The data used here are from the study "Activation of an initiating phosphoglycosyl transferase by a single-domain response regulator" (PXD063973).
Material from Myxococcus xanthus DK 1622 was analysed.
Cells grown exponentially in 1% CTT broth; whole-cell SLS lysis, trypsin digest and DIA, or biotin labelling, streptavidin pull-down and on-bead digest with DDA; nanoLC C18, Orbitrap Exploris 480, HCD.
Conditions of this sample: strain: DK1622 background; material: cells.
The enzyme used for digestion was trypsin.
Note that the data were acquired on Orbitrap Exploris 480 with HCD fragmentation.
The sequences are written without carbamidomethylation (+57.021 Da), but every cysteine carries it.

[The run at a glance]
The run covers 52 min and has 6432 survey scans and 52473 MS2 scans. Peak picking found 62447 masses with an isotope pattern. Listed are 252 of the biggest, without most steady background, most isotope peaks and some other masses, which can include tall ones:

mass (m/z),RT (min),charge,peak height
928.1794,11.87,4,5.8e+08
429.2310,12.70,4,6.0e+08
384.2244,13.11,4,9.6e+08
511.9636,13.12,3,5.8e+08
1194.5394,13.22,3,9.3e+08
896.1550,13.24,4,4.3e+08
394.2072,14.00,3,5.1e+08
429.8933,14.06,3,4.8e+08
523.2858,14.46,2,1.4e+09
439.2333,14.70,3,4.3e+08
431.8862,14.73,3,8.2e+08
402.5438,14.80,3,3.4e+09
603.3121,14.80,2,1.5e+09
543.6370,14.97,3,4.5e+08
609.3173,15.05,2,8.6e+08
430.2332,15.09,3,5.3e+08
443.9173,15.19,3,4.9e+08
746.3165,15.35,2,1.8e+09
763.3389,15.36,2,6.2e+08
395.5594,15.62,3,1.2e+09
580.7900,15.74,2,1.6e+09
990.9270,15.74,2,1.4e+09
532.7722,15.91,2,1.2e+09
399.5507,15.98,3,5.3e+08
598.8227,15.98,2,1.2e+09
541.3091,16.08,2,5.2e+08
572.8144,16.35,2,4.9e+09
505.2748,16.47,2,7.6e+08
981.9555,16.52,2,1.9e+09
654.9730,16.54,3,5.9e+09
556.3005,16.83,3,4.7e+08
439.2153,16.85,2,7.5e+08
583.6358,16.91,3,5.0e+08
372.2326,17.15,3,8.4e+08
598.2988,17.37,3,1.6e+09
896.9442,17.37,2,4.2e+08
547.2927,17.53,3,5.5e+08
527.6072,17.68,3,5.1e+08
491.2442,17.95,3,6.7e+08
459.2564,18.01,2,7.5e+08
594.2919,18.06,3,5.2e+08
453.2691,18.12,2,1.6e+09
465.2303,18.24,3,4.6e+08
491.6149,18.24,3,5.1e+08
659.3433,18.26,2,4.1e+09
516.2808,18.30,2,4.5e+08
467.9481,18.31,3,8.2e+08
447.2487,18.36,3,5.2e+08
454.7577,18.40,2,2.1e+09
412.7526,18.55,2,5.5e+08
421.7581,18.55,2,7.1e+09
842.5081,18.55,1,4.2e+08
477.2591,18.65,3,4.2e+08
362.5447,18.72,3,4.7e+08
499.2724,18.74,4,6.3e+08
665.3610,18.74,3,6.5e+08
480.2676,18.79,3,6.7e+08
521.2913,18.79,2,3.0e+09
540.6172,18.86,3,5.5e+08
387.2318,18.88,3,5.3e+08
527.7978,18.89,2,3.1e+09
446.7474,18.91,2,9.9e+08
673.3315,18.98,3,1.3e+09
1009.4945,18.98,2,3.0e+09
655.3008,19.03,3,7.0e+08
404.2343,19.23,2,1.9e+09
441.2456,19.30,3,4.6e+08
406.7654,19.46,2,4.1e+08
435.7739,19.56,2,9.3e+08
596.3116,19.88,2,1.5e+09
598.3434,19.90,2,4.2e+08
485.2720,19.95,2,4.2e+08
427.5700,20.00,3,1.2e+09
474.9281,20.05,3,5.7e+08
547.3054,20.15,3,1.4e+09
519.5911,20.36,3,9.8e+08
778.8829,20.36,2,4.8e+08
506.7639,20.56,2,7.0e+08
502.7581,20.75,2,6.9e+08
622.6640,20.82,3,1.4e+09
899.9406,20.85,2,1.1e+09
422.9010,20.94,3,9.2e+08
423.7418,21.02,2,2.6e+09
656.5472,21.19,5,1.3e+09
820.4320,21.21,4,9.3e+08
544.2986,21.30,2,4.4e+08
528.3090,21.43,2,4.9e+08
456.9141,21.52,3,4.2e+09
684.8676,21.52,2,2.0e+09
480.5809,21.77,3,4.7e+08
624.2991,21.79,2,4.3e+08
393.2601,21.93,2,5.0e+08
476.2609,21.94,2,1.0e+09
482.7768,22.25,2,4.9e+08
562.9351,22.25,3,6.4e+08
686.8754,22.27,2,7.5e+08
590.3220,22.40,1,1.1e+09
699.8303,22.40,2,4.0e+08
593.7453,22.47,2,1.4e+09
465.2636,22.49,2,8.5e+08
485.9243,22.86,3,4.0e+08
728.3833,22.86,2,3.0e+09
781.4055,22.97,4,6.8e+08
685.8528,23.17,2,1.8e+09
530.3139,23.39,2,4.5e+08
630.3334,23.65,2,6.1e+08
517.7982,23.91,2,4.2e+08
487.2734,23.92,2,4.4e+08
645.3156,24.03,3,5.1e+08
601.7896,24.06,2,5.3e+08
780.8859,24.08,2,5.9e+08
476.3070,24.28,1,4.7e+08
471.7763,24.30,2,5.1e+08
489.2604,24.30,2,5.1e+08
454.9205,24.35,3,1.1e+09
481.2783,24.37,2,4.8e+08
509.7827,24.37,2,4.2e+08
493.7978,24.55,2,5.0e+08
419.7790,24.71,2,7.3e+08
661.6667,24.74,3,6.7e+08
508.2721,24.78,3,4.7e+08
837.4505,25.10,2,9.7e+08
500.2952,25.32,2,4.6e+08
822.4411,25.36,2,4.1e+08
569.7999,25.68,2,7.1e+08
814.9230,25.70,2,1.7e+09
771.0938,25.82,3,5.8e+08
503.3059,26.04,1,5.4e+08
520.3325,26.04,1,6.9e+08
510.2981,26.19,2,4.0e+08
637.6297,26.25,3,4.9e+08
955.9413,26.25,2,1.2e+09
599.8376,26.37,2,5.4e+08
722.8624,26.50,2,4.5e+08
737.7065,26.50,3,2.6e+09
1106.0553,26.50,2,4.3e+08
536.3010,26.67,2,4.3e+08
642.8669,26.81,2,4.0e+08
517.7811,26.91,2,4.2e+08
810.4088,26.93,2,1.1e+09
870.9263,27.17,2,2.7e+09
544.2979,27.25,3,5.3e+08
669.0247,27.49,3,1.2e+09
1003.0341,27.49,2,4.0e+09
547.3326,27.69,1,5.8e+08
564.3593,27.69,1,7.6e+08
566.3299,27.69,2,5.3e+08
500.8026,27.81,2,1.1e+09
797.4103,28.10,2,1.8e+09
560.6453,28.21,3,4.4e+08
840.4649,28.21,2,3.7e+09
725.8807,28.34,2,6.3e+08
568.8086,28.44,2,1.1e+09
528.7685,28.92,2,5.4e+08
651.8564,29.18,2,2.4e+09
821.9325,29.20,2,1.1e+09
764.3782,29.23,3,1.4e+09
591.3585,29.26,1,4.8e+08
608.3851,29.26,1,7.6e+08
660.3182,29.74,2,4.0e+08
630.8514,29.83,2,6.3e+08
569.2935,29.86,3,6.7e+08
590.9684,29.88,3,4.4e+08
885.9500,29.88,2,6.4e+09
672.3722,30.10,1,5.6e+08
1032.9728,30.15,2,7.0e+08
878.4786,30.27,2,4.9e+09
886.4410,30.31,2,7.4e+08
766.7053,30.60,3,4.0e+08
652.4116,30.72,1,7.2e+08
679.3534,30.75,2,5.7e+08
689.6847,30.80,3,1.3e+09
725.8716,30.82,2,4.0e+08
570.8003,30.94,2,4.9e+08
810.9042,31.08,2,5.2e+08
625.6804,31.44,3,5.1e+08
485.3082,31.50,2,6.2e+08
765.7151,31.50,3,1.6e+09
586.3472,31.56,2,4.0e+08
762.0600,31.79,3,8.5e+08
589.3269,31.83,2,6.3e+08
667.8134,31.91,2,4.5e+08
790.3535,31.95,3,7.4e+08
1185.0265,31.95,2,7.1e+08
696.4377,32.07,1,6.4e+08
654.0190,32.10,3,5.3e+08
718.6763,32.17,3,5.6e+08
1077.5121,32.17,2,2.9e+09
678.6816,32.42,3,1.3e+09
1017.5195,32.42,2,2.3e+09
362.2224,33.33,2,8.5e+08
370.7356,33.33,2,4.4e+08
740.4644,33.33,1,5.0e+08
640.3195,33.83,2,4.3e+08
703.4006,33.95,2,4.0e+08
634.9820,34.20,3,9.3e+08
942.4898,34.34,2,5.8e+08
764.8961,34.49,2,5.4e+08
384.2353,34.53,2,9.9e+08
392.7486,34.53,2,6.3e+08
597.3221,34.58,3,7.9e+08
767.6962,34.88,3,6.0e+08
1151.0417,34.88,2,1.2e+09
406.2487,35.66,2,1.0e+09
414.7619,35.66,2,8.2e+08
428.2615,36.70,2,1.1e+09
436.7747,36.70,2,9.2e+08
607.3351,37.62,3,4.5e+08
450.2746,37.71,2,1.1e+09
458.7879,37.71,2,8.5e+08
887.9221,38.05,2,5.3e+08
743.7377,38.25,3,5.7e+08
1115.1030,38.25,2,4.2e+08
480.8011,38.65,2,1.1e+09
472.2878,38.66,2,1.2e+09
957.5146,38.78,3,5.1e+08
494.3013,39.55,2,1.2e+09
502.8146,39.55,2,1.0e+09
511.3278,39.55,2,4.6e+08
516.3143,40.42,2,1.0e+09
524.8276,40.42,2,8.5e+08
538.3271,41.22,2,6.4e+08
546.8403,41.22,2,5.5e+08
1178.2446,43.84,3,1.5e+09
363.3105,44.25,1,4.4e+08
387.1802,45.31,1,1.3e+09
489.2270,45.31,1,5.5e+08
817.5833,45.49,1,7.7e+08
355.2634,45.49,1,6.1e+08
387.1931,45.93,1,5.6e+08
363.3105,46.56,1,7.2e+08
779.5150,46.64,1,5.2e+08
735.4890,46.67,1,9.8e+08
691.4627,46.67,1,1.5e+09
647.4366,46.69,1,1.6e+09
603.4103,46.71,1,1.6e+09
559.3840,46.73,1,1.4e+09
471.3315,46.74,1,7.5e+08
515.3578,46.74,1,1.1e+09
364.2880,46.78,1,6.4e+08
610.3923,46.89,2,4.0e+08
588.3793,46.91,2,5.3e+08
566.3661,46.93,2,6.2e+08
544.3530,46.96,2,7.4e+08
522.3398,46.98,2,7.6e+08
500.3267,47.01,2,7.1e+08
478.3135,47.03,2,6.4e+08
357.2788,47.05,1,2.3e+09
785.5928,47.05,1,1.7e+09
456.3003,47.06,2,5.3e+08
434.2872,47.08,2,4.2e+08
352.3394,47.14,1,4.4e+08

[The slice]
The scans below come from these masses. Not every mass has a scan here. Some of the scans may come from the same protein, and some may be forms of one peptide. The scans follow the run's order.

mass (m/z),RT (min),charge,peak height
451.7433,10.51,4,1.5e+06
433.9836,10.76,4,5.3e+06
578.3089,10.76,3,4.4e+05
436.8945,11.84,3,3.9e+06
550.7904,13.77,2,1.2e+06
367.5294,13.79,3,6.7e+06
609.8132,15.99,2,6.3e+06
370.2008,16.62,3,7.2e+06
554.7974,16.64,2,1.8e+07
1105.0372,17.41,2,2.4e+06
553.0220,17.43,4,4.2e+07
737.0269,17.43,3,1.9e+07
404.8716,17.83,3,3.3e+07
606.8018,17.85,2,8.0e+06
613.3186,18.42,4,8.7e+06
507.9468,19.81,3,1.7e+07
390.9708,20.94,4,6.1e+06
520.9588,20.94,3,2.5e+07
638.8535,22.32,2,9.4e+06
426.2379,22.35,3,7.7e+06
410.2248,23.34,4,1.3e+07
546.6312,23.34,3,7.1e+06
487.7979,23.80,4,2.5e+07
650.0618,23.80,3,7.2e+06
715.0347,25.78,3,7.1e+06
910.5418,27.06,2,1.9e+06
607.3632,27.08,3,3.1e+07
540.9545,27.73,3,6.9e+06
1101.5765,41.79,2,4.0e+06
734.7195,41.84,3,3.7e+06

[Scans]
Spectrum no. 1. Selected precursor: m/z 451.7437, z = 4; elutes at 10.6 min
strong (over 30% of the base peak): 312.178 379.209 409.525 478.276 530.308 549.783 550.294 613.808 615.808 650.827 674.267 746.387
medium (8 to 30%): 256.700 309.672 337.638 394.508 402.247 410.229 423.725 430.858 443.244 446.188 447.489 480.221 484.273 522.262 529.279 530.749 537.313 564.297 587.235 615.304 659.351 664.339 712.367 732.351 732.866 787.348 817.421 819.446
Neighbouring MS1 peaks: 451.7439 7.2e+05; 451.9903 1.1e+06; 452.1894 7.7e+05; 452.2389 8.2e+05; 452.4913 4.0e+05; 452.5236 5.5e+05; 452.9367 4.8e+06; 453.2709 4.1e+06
Hits: {"LKVYAGDTHPHAAQKPA": "70%"}
Identified fragments: 650.827 -> y13(2+) | 615.808 -> y12(2+) M+1 | 615.304 -> y12(2+) | 447.489 -> precursor-NH3(4+) | 732.351 -> y14(2+) | 564.297 -> y16(3+) | 819.446 -> y8 | 410.229 -> y8(2+) | 529.279 -> y10(2+)

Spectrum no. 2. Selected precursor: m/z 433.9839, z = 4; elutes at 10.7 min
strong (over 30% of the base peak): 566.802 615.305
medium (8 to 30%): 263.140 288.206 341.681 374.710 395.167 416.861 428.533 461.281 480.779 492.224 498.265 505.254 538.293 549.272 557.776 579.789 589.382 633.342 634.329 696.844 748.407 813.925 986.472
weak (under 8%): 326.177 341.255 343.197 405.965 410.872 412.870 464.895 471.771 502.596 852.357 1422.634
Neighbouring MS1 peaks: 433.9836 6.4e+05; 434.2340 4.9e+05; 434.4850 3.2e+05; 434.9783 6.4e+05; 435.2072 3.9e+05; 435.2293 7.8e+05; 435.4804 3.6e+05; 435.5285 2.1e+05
Hits: {"LKVYAGDTHPHAAQKP": "90%"}
Identified fragments: 615.305 -> y12(2+) | 374.710 -> y7(2+) | 579.789 -> y11(2+) | 696.844 -> y13(2+) | 748.407 -> y7 | 505.254 -> internal-PHAAQ | 634.329 -> y6-NH3 | 464.895 -> y13(3+) | 341.255 -> b3

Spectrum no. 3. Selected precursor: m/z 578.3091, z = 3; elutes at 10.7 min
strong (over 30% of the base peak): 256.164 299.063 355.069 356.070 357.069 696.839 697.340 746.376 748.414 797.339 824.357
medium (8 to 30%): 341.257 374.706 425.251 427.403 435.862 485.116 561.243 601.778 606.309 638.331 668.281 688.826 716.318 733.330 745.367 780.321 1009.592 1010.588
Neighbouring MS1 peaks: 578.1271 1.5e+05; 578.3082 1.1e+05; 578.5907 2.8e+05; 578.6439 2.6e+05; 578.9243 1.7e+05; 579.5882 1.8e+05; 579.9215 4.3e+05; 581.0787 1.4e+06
Same neutral mass as scan 2, in a different charge state and at about the same time. The peaks in common include scan 2's b3, y7, y7(2+) and y13(2+).
Hits: {"LKVYAGDTHPHAAQKP": "90%"}
Identified fragments: 746.376 -> y14(2+) | 697.340 -> y13(2+) M+1 | 696.839 -> y13(2+) | 748.414 -> y7 | 341.257 -> b3 | 374.706 -> y7(2+) | 606.309 -> y12-H2O(2+) | 425.251 -> y4-H2O

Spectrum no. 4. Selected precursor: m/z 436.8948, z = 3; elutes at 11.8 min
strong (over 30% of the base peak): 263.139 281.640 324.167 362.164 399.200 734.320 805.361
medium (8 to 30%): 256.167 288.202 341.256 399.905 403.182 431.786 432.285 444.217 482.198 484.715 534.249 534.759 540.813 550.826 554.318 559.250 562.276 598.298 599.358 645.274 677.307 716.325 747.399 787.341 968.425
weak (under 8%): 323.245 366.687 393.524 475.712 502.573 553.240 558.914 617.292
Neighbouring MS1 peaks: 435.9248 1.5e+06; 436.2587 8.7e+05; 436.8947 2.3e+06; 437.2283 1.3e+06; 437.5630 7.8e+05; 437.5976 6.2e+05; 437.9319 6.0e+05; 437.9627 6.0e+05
Relative to scan 3, the neutral mass is about 424.24 Da lighter. The peaks in common include that scan's b3. Moved by the same mass, divided by the ion's charge: that scan's y7 to 324.167 (y3 here), y13(2+) to 484.715 (y9(2+) here), y14(2+) to 534.249 (y10(2+) here).
Hits: {"LKVYAGDTHPHA": "99%"}
Identified fragments: 805.361 -> y8 | 734.320 -> y7 | 324.167 -> y3 | 263.139 -> internal-VY | 281.640 -> y5(2+) | 399.200 -> y11(3+) | 484.715 -> y9(2+) | 534.249 -> y10(2+) | 403.182 -> y8(2+) | 968.425 -> y9 | 562.276 -> y5 | 341.256 -> b3 | 598.298 -> y11(2+) | 747.399 -> b7 | 677.307 -> y6 | 787.341 -> y8-H2O | 323.245 -> b3-H2O | 475.712 -> y9-H2O(2+)

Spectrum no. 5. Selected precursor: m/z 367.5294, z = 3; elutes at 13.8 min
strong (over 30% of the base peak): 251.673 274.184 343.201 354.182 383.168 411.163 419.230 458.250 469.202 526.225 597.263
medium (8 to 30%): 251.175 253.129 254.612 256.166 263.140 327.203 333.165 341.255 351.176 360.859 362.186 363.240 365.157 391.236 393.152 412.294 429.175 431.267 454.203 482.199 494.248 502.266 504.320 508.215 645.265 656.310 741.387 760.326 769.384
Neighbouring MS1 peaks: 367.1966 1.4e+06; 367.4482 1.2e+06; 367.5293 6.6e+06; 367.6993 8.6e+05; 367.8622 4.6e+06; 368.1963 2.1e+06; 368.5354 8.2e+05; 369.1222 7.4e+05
Against scan 4, the neutral mass is about 208.10 Da lighter. Recurring here: that scan's b3. Moved by the same mass, divided by the ion's charge: that scan's y6 to 469.202 (y4 here), y7 to 526.225 (y5 here), y8 to 597.263 (y6 here), y9 to 760.326 (y7 here), y11(2+) to 494.248 (y9(2+) here).
Hits: {"LKVYAGDTHP": "99%"}
Identified fragments: 526.225 -> y5 | 411.163 -> internal-GDTH | 597.263 -> y6 | 469.202 -> y4 | 760.326 -> y7 | 494.248 -> y9(2+) | 253.129 -> y2 | 504.320 -> b4 | 341.255 -> b3 | 391.236 -> internal-KVY | 254.612 -> y5-H2O(2+) | 508.215 -> y5-H2O

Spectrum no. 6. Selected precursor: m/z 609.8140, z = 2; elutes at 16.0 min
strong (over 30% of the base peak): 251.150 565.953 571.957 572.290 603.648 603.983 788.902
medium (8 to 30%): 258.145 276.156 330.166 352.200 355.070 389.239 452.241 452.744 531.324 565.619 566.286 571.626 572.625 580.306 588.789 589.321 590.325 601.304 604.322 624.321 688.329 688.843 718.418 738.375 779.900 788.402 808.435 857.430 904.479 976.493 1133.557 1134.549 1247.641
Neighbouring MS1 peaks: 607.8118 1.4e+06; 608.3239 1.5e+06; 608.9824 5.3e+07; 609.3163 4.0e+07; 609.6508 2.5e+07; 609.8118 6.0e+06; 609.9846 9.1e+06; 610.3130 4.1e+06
Hits: none found

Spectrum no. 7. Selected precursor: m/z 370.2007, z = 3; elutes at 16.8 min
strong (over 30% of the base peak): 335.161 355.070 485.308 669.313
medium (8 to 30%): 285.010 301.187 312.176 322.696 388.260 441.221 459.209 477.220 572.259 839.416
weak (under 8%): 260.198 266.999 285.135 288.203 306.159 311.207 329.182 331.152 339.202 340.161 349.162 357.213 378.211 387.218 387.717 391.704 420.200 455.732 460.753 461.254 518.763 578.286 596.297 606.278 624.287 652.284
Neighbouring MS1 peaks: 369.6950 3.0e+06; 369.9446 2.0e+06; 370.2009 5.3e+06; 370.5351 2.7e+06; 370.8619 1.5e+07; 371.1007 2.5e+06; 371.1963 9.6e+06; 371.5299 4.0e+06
Hits: {"HPNAGFPGALK": "99%"}
Identified fragments: 485.308 -> y5 | 477.220 -> b5 | 459.209 -> b5-H2O | 388.260 -> y4 | 331.152 -> b3-H2O | 420.200 -> b4 | 339.202 -> internal-PGAL | 624.287 -> b6 | 606.278 -> b6-H2O | 596.297 -> a6 | 349.162 -> b3 | 260.198 -> y2 | 340.161 -> internal-PNAG

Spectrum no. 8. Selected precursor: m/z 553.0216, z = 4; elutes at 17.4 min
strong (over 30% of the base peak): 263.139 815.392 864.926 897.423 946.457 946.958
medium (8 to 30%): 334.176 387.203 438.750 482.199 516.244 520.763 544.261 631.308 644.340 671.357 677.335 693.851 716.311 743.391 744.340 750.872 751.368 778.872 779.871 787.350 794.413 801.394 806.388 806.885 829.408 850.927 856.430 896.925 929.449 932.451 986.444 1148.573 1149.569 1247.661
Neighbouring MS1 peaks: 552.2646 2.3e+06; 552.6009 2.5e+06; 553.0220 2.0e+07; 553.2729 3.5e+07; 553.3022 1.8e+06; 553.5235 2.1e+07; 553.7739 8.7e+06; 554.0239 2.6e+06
Hits: {"VYAGDTHPHAAQKPAAFEVEA": "60%"}
Identified fragments: 815.392 -> y8-H2O | 263.139 -> b2 | 946.958 -> b18(2+) M+1 | 946.457 -> b18(2+) | 929.449 -> y18-H2O(2+) | 516.244 -> b10-H2O(2+) | 631.308 -> b18(3+) | 334.176 -> b3 | 387.203 -> internal-PAAF

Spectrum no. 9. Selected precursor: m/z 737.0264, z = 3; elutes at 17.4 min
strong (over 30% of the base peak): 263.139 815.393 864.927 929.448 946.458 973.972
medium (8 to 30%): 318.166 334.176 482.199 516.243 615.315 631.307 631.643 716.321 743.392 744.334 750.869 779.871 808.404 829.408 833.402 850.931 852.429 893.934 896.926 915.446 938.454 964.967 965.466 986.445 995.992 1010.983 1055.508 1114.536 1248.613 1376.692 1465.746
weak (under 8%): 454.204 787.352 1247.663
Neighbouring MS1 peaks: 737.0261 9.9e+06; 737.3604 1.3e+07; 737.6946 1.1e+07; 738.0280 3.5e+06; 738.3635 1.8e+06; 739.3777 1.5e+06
Hits: {"VYAGDTHPHAAQKPAAFEVEA": "90%"}
Identified fragments: 973.972 -> y19(2+) | 263.139 -> b2 | 946.458 -> b18(2+) | 929.448 -> y18-H2O(2+) | 815.393 -> y8-H2O | 1055.508 -> y20(2+) | 938.454 -> y18(2+) | 995.992 -> b19(2+) | 1465.746 -> y14 | 744.334 -> b7 | 334.176 -> b3 | 965.466 -> y19-NH3(2+) | 833.402 -> y8 | 852.429 -> y16(2+) | 615.315 -> internal-PAAFEV | 516.243 -> b10-H2O(2+) | 808.404 -> b16(2+) | 964.967 -> y19-H2O(2+) | 318.166 -> y3

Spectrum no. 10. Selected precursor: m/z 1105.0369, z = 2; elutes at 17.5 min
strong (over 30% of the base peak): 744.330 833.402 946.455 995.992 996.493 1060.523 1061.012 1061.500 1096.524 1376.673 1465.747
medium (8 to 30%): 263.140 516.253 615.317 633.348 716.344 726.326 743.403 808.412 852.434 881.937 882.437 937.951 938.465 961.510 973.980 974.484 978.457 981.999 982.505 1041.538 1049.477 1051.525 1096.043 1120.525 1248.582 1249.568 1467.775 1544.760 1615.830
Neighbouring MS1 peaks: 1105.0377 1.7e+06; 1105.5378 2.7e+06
The same neutral mass as scan 9, in a different charge state and at about the same time. Shared peaks include scan 9's b16(2+), b18(2+), b19(2+), y8, y14, y16(2+), y18(2+) and y19(2+).
Hits: {"VYAGDTHPHAAQKPAAFEVEA": "99%"}
Identified fragments: 996.493 -> b19(2+) M+1 | 995.992 -> b19(2+) | 744.330 -> b7 | 1465.747 -> y14 | 946.455 -> b18(2+) | 1060.523 -> b20(2+) | 1376.673 -> b13 | 833.402 -> y8 | 1096.524 -> precursor-NH3(2+) | 882.437 -> b17(2+) M+1 | 1049.477 -> b10 | 1248.582 -> b12 | 1096.043 -> precursor-H2O(2+) | 881.937 -> b17(2+) | 852.434 -> y16(2+) | 1120.525 -> b11 | 974.484 -> y19(2+) M+1 | 716.344 -> a7 | 938.465 -> y18(2+) | 808.412 -> b16(2+) | 615.317 -> internal-PAAFEV | 726.326 -> b7-H2O | 633.348 -> internal-PHAAQK | 978.457 -> b9 | 937.951 -> b18-NH3(2+) | 961.510 -> y9 | 973.980 -> y19(2+) | 1615.830 -> b16 | 1051.525 -> b20-H2O(2+) | 263.140 -> b2 | 1544.760 -> b15

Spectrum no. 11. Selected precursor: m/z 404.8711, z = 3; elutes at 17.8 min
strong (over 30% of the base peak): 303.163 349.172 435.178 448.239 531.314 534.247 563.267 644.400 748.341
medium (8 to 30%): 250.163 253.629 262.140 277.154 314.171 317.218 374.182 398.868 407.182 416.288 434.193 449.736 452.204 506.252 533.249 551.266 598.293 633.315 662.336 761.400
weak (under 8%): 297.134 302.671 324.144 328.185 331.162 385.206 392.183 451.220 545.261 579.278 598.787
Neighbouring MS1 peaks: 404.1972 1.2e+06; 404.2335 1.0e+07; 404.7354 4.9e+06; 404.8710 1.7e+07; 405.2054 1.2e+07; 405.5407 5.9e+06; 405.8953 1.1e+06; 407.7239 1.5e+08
Hits: {"QWHVVDVSDK": "99%"}
Identified fragments: 349.172 -> y3 | 435.178 -> b3-NH3 | 563.267 -> y5 | 534.247 -> b4-NH3 | 448.239 -> y4 | 748.341 -> b6-NH3 | 262.140 -> y2 | 434.193 -> b3-H2O | 662.336 -> y6 | 452.204 -> b3 | 398.868 -> precursor-H2O(3+) | 633.315 -> b5-NH3 | 314.171 -> internal-VVD | 374.182 -> b6-H2O(2+) | 449.736 -> y8(2+) | 761.400 -> y7 | 297.134 -> b2-H2O | 324.144 -> internal-WH | 331.162 -> y3-H2O | 545.261 -> y5-H2O
Probably mixed in: YLDVVAK, charge 2, m/z 404.23; its peaks: 277.154 -> b2 | 317.218 -> y3 | 392.183 -> b3 | 416.288 -> y4 | 531.314 -> y5 | 644.400 -> y6

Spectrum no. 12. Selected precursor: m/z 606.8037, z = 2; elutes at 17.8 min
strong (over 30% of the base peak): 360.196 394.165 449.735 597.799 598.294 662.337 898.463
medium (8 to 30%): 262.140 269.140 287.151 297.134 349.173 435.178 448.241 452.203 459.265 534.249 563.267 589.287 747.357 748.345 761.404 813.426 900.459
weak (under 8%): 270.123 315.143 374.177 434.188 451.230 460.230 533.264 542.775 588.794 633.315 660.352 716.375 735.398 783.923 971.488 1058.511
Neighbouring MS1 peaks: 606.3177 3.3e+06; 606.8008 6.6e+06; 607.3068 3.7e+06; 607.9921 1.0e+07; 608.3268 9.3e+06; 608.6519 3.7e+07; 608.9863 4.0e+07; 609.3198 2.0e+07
Same neutral mass as scan 11, at another charge and at about the same time. The peaks in common include that scan's b3, y2, y3, y4, y5, y6, y7 and y8(2+).
Hits: {"QWHVVDVSDK": "99%"}
Identified fragments: 598.294 -> precursor-NH3(2+) | 597.799 -> precursor-H2O(2+) | 898.463 -> y8 | 449.735 -> y8(2+) | 662.337 -> y6 | 761.404 -> y7 | 435.178 -> b3-NH3 | 448.241 -> y4 | 534.249 -> b4-NH3 | 297.134 -> b2-H2O | 349.173 -> y3 | 563.267 -> y5 | 287.151 -> a2 | 262.140 -> y2 | 748.345 -> b6-NH3 | 452.203 -> b3 | 747.357 -> b6-H2O | 451.230 -> internal-HVVD | 315.143 -> b2 | 542.775 -> y9(2+) | 533.264 -> b4-H2O | 633.315 -> b5-NH3
Probably mixed in: LGAASPGPQTWK, charge 2, m/z 606.82; its peaks: 716.375 -> y6 | 813.426 -> y7 | 900.459 -> y8 | 971.488 -> y9

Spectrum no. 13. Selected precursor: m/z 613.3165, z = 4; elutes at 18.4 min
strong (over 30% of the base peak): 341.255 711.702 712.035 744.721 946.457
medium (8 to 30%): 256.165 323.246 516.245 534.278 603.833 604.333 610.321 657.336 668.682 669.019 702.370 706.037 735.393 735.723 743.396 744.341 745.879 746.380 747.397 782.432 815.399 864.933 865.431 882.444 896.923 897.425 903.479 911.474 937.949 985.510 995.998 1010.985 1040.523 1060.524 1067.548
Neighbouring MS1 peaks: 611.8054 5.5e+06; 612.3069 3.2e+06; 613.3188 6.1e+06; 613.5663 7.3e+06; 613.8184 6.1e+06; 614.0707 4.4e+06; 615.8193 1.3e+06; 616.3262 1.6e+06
Hits: {"LKVYAGDTHPHAAQKPAAFEVEA": "90%"}
Identified fragments: 712.035 -> b20(3+) M+1 | 711.702 -> b20(3+) | 341.255 -> b3 | 744.721 -> b21(3+) | 747.397 -> b7 | 669.019 -> b19(3+) M+1 | 985.510 -> b9 | 668.682 -> b19(3+) | 516.245 -> internal-PAAFE | 610.321 -> b11(2+) | 815.399 -> y8-H2O | 323.246 -> b3-H2O

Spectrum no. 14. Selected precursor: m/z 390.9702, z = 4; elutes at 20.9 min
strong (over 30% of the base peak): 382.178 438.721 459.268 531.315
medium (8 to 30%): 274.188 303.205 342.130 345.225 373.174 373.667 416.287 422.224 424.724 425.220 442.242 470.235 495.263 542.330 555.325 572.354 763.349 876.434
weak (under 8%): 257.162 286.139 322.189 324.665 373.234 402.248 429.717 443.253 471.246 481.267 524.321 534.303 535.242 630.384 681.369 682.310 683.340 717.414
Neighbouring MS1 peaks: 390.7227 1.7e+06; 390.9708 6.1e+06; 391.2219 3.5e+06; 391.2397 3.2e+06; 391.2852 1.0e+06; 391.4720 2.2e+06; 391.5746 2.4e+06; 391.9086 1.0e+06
Hits: {"QRHPEDIIINAVR": "99%"}
Identified fragments: 382.178 -> b6(2+) | 438.721 -> b7(2+) | 459.268 -> y4 | 763.349 -> b6 | 345.225 -> y3 | 876.434 -> b7 | 373.667 -> b6-NH3(2+) | 442.242 -> y4-NH3 | 495.263 -> b8(2+) | 373.174 -> b6-H2O(2+) | 572.354 -> y5 | 274.188 -> y2 | 555.325 -> y5-NH3 | 422.224 -> b3 | 342.130 -> internal-PED | 429.717 -> b7-H2O(2+) | 257.162 -> y2-NH3 | 471.246 -> internal-EDII | 324.665 -> b5(2+)
Probably mixed in: VKGGLSVDIGVK, charge 3, m/z 391.24; its peaks: 303.205 -> y3 | 416.287 -> y4 | 531.315 -> y5 | 542.330 -> b6 | 630.384 -> y6 | 717.414 -> y7

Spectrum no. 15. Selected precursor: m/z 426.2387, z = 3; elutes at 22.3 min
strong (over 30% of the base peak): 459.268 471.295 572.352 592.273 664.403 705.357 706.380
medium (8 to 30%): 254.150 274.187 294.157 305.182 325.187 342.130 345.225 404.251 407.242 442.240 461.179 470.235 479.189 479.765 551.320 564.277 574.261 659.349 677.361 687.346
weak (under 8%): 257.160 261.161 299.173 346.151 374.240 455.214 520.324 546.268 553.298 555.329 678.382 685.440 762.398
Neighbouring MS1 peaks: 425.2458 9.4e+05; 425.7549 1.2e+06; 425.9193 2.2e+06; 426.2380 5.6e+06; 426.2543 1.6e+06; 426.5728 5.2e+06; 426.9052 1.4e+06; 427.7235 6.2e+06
Compared with scan 14, the neutral mass is about 284.16 Da lighter. Recurring here: that scan's y2, y3, y4 and y5. Shifted by that mass: that scan's b6 to 479.189 (b4 here), b7 to 592.273 (b5 here).
Hits: {"HPEDIIINAVR": "99%"}
Identified fragments: 459.268 -> y4 | 572.352 -> y5 | 592.273 -> b5 | 705.357 -> b6 | 479.189 -> b4 | 574.261 -> b5-H2O | 345.225 -> y3 | 687.346 -> b6-H2O | 564.277 -> a5 | 442.240 -> y4-NH3 | 461.179 -> b4-H2O | 342.130 -> internal-PED | 274.187 -> y2 | 677.361 -> a6 | 346.151 -> b3-H2O | 455.214 -> internal-PEDI | 555.329 -> y5-NH3 | 257.160 -> y2-NH3 | 685.440 -> y6 | 299.173 -> internal-INA
Probably mixed in: GHVLLEGVPGVAK, charge 3, m/z 425.92; its peaks: 294.157 -> b3 | 374.240 -> y4 | 407.242 -> b4 | 471.295 -> y5 | 520.324 -> b5

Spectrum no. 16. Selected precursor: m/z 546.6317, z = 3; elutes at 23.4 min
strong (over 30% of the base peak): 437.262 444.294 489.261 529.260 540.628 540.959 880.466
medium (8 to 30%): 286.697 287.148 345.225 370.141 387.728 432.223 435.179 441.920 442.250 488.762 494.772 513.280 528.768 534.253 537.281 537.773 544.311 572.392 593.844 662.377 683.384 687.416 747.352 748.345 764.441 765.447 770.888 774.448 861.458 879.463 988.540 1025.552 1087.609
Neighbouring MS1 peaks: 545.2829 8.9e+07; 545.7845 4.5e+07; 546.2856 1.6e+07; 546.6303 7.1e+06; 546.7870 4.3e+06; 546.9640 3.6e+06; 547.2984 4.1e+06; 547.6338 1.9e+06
Relative to scan 12, the neutral mass is about 425.28 Da heavier. Moved by the same mass, divided by the ion's charge: that scan's y2 to 687.416 (y6 here), y3 to 774.448 (y7 here), y5 to 988.540 (y9 here), y6 to 1087.609 (y10 here), y8(2+) to 662.377 (y12(2+) here).
Hits: {"QWHVVDVSDKVLGR": "99%"}
Identified fragments: 540.959 -> precursor-NH3(3+) | 540.628 -> precursor-H2O(3+) | 437.262 -> y8(2+) | 444.294 -> y4 | 345.225 -> y3 | 662.377 -> y12(2+) | 774.448 -> y7 | 435.179 -> b3-NH3 | 442.250 -> y12(3+) M+1 | 441.920 -> y12(3+) | 748.345 -> b6-NH3 | 544.311 -> y10(2+) | 593.844 -> y11(2+) | 572.392 -> y5 | 494.772 -> y9(2+) | 687.416 -> y6 | 1087.609 -> y10 | 287.148 -> a2 | 387.728 -> y7(2+) | 286.697 -> y5(2+) | 747.352 -> b6-H2O | 988.540 -> y9

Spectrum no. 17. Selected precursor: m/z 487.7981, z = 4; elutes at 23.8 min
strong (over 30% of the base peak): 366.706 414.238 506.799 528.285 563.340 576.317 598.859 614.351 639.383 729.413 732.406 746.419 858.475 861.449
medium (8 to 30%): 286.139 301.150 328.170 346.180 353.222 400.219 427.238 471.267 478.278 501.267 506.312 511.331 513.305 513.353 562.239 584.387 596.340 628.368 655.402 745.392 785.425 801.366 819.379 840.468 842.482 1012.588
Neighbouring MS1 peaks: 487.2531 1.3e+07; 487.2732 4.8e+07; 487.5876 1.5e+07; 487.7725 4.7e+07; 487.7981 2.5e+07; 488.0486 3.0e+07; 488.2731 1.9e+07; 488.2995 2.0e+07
Hits: {"ILGVQQIAIGGADKAPLRK": "90%"}
Identified fragments: 598.859 -> y12(2+) | 506.799 -> y10(2+) | 563.340 -> y11(2+) | 639.383 -> b6 | 655.402 -> y13(2+) | 1012.588 -> y10 | 584.387 -> y5 | 513.353 -> y4
Probably mixed in: HGGFYLGSIGGPAAR, charge 3, m/z 487.25; its peaks: 471.267 -> y5 | 528.285 -> y6 | 562.239 -> b5 | 785.425 -> y9 | 819.379 -> b8

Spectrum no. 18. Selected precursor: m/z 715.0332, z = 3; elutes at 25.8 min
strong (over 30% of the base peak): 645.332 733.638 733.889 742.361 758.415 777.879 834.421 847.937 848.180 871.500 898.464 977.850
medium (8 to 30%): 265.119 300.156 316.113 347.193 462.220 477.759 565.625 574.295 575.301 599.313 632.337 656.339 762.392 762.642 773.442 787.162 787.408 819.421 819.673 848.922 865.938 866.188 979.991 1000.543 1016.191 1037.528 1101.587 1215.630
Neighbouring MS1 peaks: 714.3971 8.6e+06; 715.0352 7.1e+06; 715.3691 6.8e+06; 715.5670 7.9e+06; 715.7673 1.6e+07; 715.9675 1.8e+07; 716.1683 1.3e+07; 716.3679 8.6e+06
Hits: {"AIYTPSIDTGDHVVVIN(deam)AEK": "90%"}
Identified fragments: 847.937 -> y16(2+) | 898.464 -> y17(2+) | 462.220 -> y4 | 347.193 -> y3 | 979.991 -> y18(2+) | 773.442 -> y7 | 300.156 -> internal-IN(deam)A | 575.301 -> y5 | 316.113 -> internal-N(deam)AE

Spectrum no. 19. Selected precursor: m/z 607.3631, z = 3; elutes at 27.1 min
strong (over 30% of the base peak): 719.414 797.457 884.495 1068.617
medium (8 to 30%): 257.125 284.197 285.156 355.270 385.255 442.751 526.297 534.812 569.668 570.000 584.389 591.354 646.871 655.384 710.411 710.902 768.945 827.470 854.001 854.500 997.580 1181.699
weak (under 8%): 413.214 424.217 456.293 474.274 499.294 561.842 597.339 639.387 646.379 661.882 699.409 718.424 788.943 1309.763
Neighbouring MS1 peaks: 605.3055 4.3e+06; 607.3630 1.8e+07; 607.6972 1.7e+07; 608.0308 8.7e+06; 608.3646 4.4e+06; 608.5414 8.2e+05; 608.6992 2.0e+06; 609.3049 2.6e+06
Against scan 17, this peptide measures about 128.10 Da lighter. Recurring here: scan 17's b6. Shifted by that mass, divided by the ion's charge: that scan's y4 to 385.255 (y3 here), y5 to 456.293 (y4 here), y10 to 884.495 (y9 here), y10(2+) to 442.751 (y9(2+) here), y11(2+) to 499.294 (y10(2+) here).
Hits: {"ILGVQQIAIGGADKAPLR": "99%"}
Identified fragments: 797.457 -> y16(2+) | 884.495 -> y9 | 719.414 -> y14(2+) | 1068.617 -> y11 | 710.902 -> y14-NH3(2+) | 284.197 -> b3 | 854.500 -> y17(2+) M+1 | 655.384 -> y13(2+) | 997.580 -> y10 | 591.354 -> y12(2+) | 710.411 -> y14-H2O(2+) | 534.812 -> y11(2+) | 854.001 -> y17(2+) | 442.751 -> y9(2+) | 570.000 -> y17(3+) M+1 | 584.389 -> y5 | 257.125 -> internal-QQ | 1181.699 -> y12 | 646.871 -> y13-NH3(2+) | 385.255 -> y3 | 827.470 -> y8 | 285.156 -> internal-GVQ | 569.668 -> y17(3+) | 526.297 -> y11-NH3(2+) | 768.945 -> y15(2+) | 499.294 -> y10(2+) | 456.293 -> y4 | 718.424 -> b15(2+) | 413.214 -> internal-GVQQ | 646.379 -> y13-H2O(2+) | 1309.763 -> y13 | 788.943 -> y16-NH3(2+) | 699.409 -> y6 | 639.387 -> b6

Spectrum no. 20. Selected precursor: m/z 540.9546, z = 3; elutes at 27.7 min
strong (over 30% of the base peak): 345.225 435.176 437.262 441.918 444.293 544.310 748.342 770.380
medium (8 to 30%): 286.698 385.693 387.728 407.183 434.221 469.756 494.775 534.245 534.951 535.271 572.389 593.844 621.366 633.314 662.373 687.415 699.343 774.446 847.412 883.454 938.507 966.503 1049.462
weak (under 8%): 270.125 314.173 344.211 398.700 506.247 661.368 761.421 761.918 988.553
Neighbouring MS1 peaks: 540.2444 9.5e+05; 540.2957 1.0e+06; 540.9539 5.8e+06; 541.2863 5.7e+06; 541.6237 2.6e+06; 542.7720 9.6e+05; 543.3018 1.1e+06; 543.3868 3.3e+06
Relative to scan 16, this peptide measures about 17.03 Da lighter. Recurring here: that scan's y7, y7(2+), y8(2+), y9(2+), y10(2+), y11(2+), y12(2+) and y12(3+).
Hits: {"(pyro)-QWHVVDVSDKVLGR": "99%"}
Identified fragments: 444.293 -> y4 | 435.176 -> b3 | 437.262 -> y8(2+) | 345.225 -> y3 | 748.342 -> b6 | 544.310 -> y10(2+) | 441.918 -> y12(3+) | 534.245 -> b4 | 593.844 -> y11(2+) | 387.728 -> y7(2+) | 494.775 -> y9(2+) | 774.446 -> y7 | 572.389 -> y5 | 633.314 -> b5 | 534.951 -> precursor-H2O(3+) | 687.415 -> y6 | 286.698 -> y5(2+) | 847.412 -> b7 | 407.183 -> a3 | 662.373 -> y12(2+) | 1049.462 -> b9 | 314.173 -> internal-VVD | 506.247 -> a4 | 344.211 -> y6(2+) | 270.125 -> a2

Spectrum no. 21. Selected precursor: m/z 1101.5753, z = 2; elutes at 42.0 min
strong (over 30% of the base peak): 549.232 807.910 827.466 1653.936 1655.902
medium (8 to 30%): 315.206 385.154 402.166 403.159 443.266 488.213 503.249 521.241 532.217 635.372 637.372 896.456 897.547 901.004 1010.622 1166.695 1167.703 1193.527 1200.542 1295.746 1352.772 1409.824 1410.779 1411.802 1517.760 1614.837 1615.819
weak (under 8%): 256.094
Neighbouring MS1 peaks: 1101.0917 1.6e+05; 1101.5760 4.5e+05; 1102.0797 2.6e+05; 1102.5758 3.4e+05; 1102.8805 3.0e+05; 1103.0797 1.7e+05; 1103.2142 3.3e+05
Hits: {"GSEQFPFGGEGVLIELVQAPK": "99%"}
Identified fragments: 1653.936 -> y16 | 827.466 -> y16(2+) | 549.232 -> b5 | 1010.622 -> y9 | 901.004 -> y17(2+) | 521.241 -> a5 | 315.206 -> y3 | 1409.824 -> y14 | 1352.772 -> y13 | 402.166 -> b4 | 1167.703 -> y11 M+1 | 443.266 -> y4 | 532.217 -> b5-NH3 | 1166.695 -> y11 | 897.547 -> y8 | 1295.746 -> y12 | 256.094 -> b3-H2O

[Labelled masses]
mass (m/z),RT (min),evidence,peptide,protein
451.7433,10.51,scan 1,LKVYAGDTHPHAAQKPA (uncertain),"rplM, if the peptide is right"
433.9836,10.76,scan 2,LKVYAGDTHPHAAQKP,rplM
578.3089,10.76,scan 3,LKVYAGDTHPHAAQKP,rplM
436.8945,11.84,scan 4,LKVYAGDTHPHA,rplM
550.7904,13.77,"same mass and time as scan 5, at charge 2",LKVYAGDTHP,rplM
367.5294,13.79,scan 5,LKVYAGDTHP,rplM
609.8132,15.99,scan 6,unassigned,-
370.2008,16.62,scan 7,HPNAGFPGALK,rplM
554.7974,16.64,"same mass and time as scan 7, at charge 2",HPNAGFPGALK,rplM
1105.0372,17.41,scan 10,VYAGDTHPHAAQKPAAFEVEA,rplM
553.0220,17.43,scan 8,VYAGDTHPHAAQKPAAFEVEA (uncertain),"rplM, if the peptide is right"
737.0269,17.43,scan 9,VYAGDTHPHAAQKPAAFEVEA,rplM
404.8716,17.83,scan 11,QWHVVDVSDK,rplM
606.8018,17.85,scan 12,QWHVVDVSDK,rplM
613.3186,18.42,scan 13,LKVYAGDTHPHAAQKPAAFEVEA,rplM
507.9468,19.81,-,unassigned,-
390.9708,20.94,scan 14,QRHPEDIIINAVR,rplM
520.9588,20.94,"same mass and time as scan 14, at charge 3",QRHPEDIIINAVR,rplM
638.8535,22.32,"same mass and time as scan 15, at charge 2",HPEDIIINAVR,rplM
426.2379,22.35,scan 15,HPEDIIINAVR,rplM
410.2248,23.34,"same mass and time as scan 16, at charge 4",QWHVVDVSDKVLGR,rplM
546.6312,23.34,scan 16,QWHVVDVSDKVLGR,rplM
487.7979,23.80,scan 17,ILGVQQIAIGGADKAPLRK,VOC domain-containing protein (Q1D6F8)
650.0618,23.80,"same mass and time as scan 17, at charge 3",ILGVQQIAIGGADKAPLRK,VOC domain-containing protein (Q1D6F8)
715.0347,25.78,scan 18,AIYTPSIDTGDHVVVIN(deam)AEK,rplM
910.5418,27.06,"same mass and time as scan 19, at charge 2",ILGVQQIAIGGADKAPLR,VOC domain-containing protein (Q1D6F8)
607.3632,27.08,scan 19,ILGVQQIAIGGADKAPLR,VOC domain-containing protein (Q1D6F8)
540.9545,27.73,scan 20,(pyro)-QWHVVDVSDKVLGR,rplM
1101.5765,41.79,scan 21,GSEQFPFGGEGVLIELVQAPK,VOC domain-containing protein (Q1D6F8)
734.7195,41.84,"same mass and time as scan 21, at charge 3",GSEQFPFGGEGVLIELVQAPK,VOC domain-containing protein (Q1D6F8)

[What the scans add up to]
- Scans 2, 3, 4, 5, 7, 9, 10, 11, 12, 13, 14, 15, 16, 18 and 20: 11 peptides of Large ribosomal subunit protein uL13 (rplM, Q1DAU5). These scans cover residues 19-32, 47-66, 82-92, 101-113 and 129-151 of its 151 residues. Scans 1 and 8 may belong here too.
- Scans 17, 19 and 21: 3 peptides of VOC domain-containing protein (MXAN_3575, Q1D6F8). These scans cover residues 33-51 and 152-172 of its 186 residues.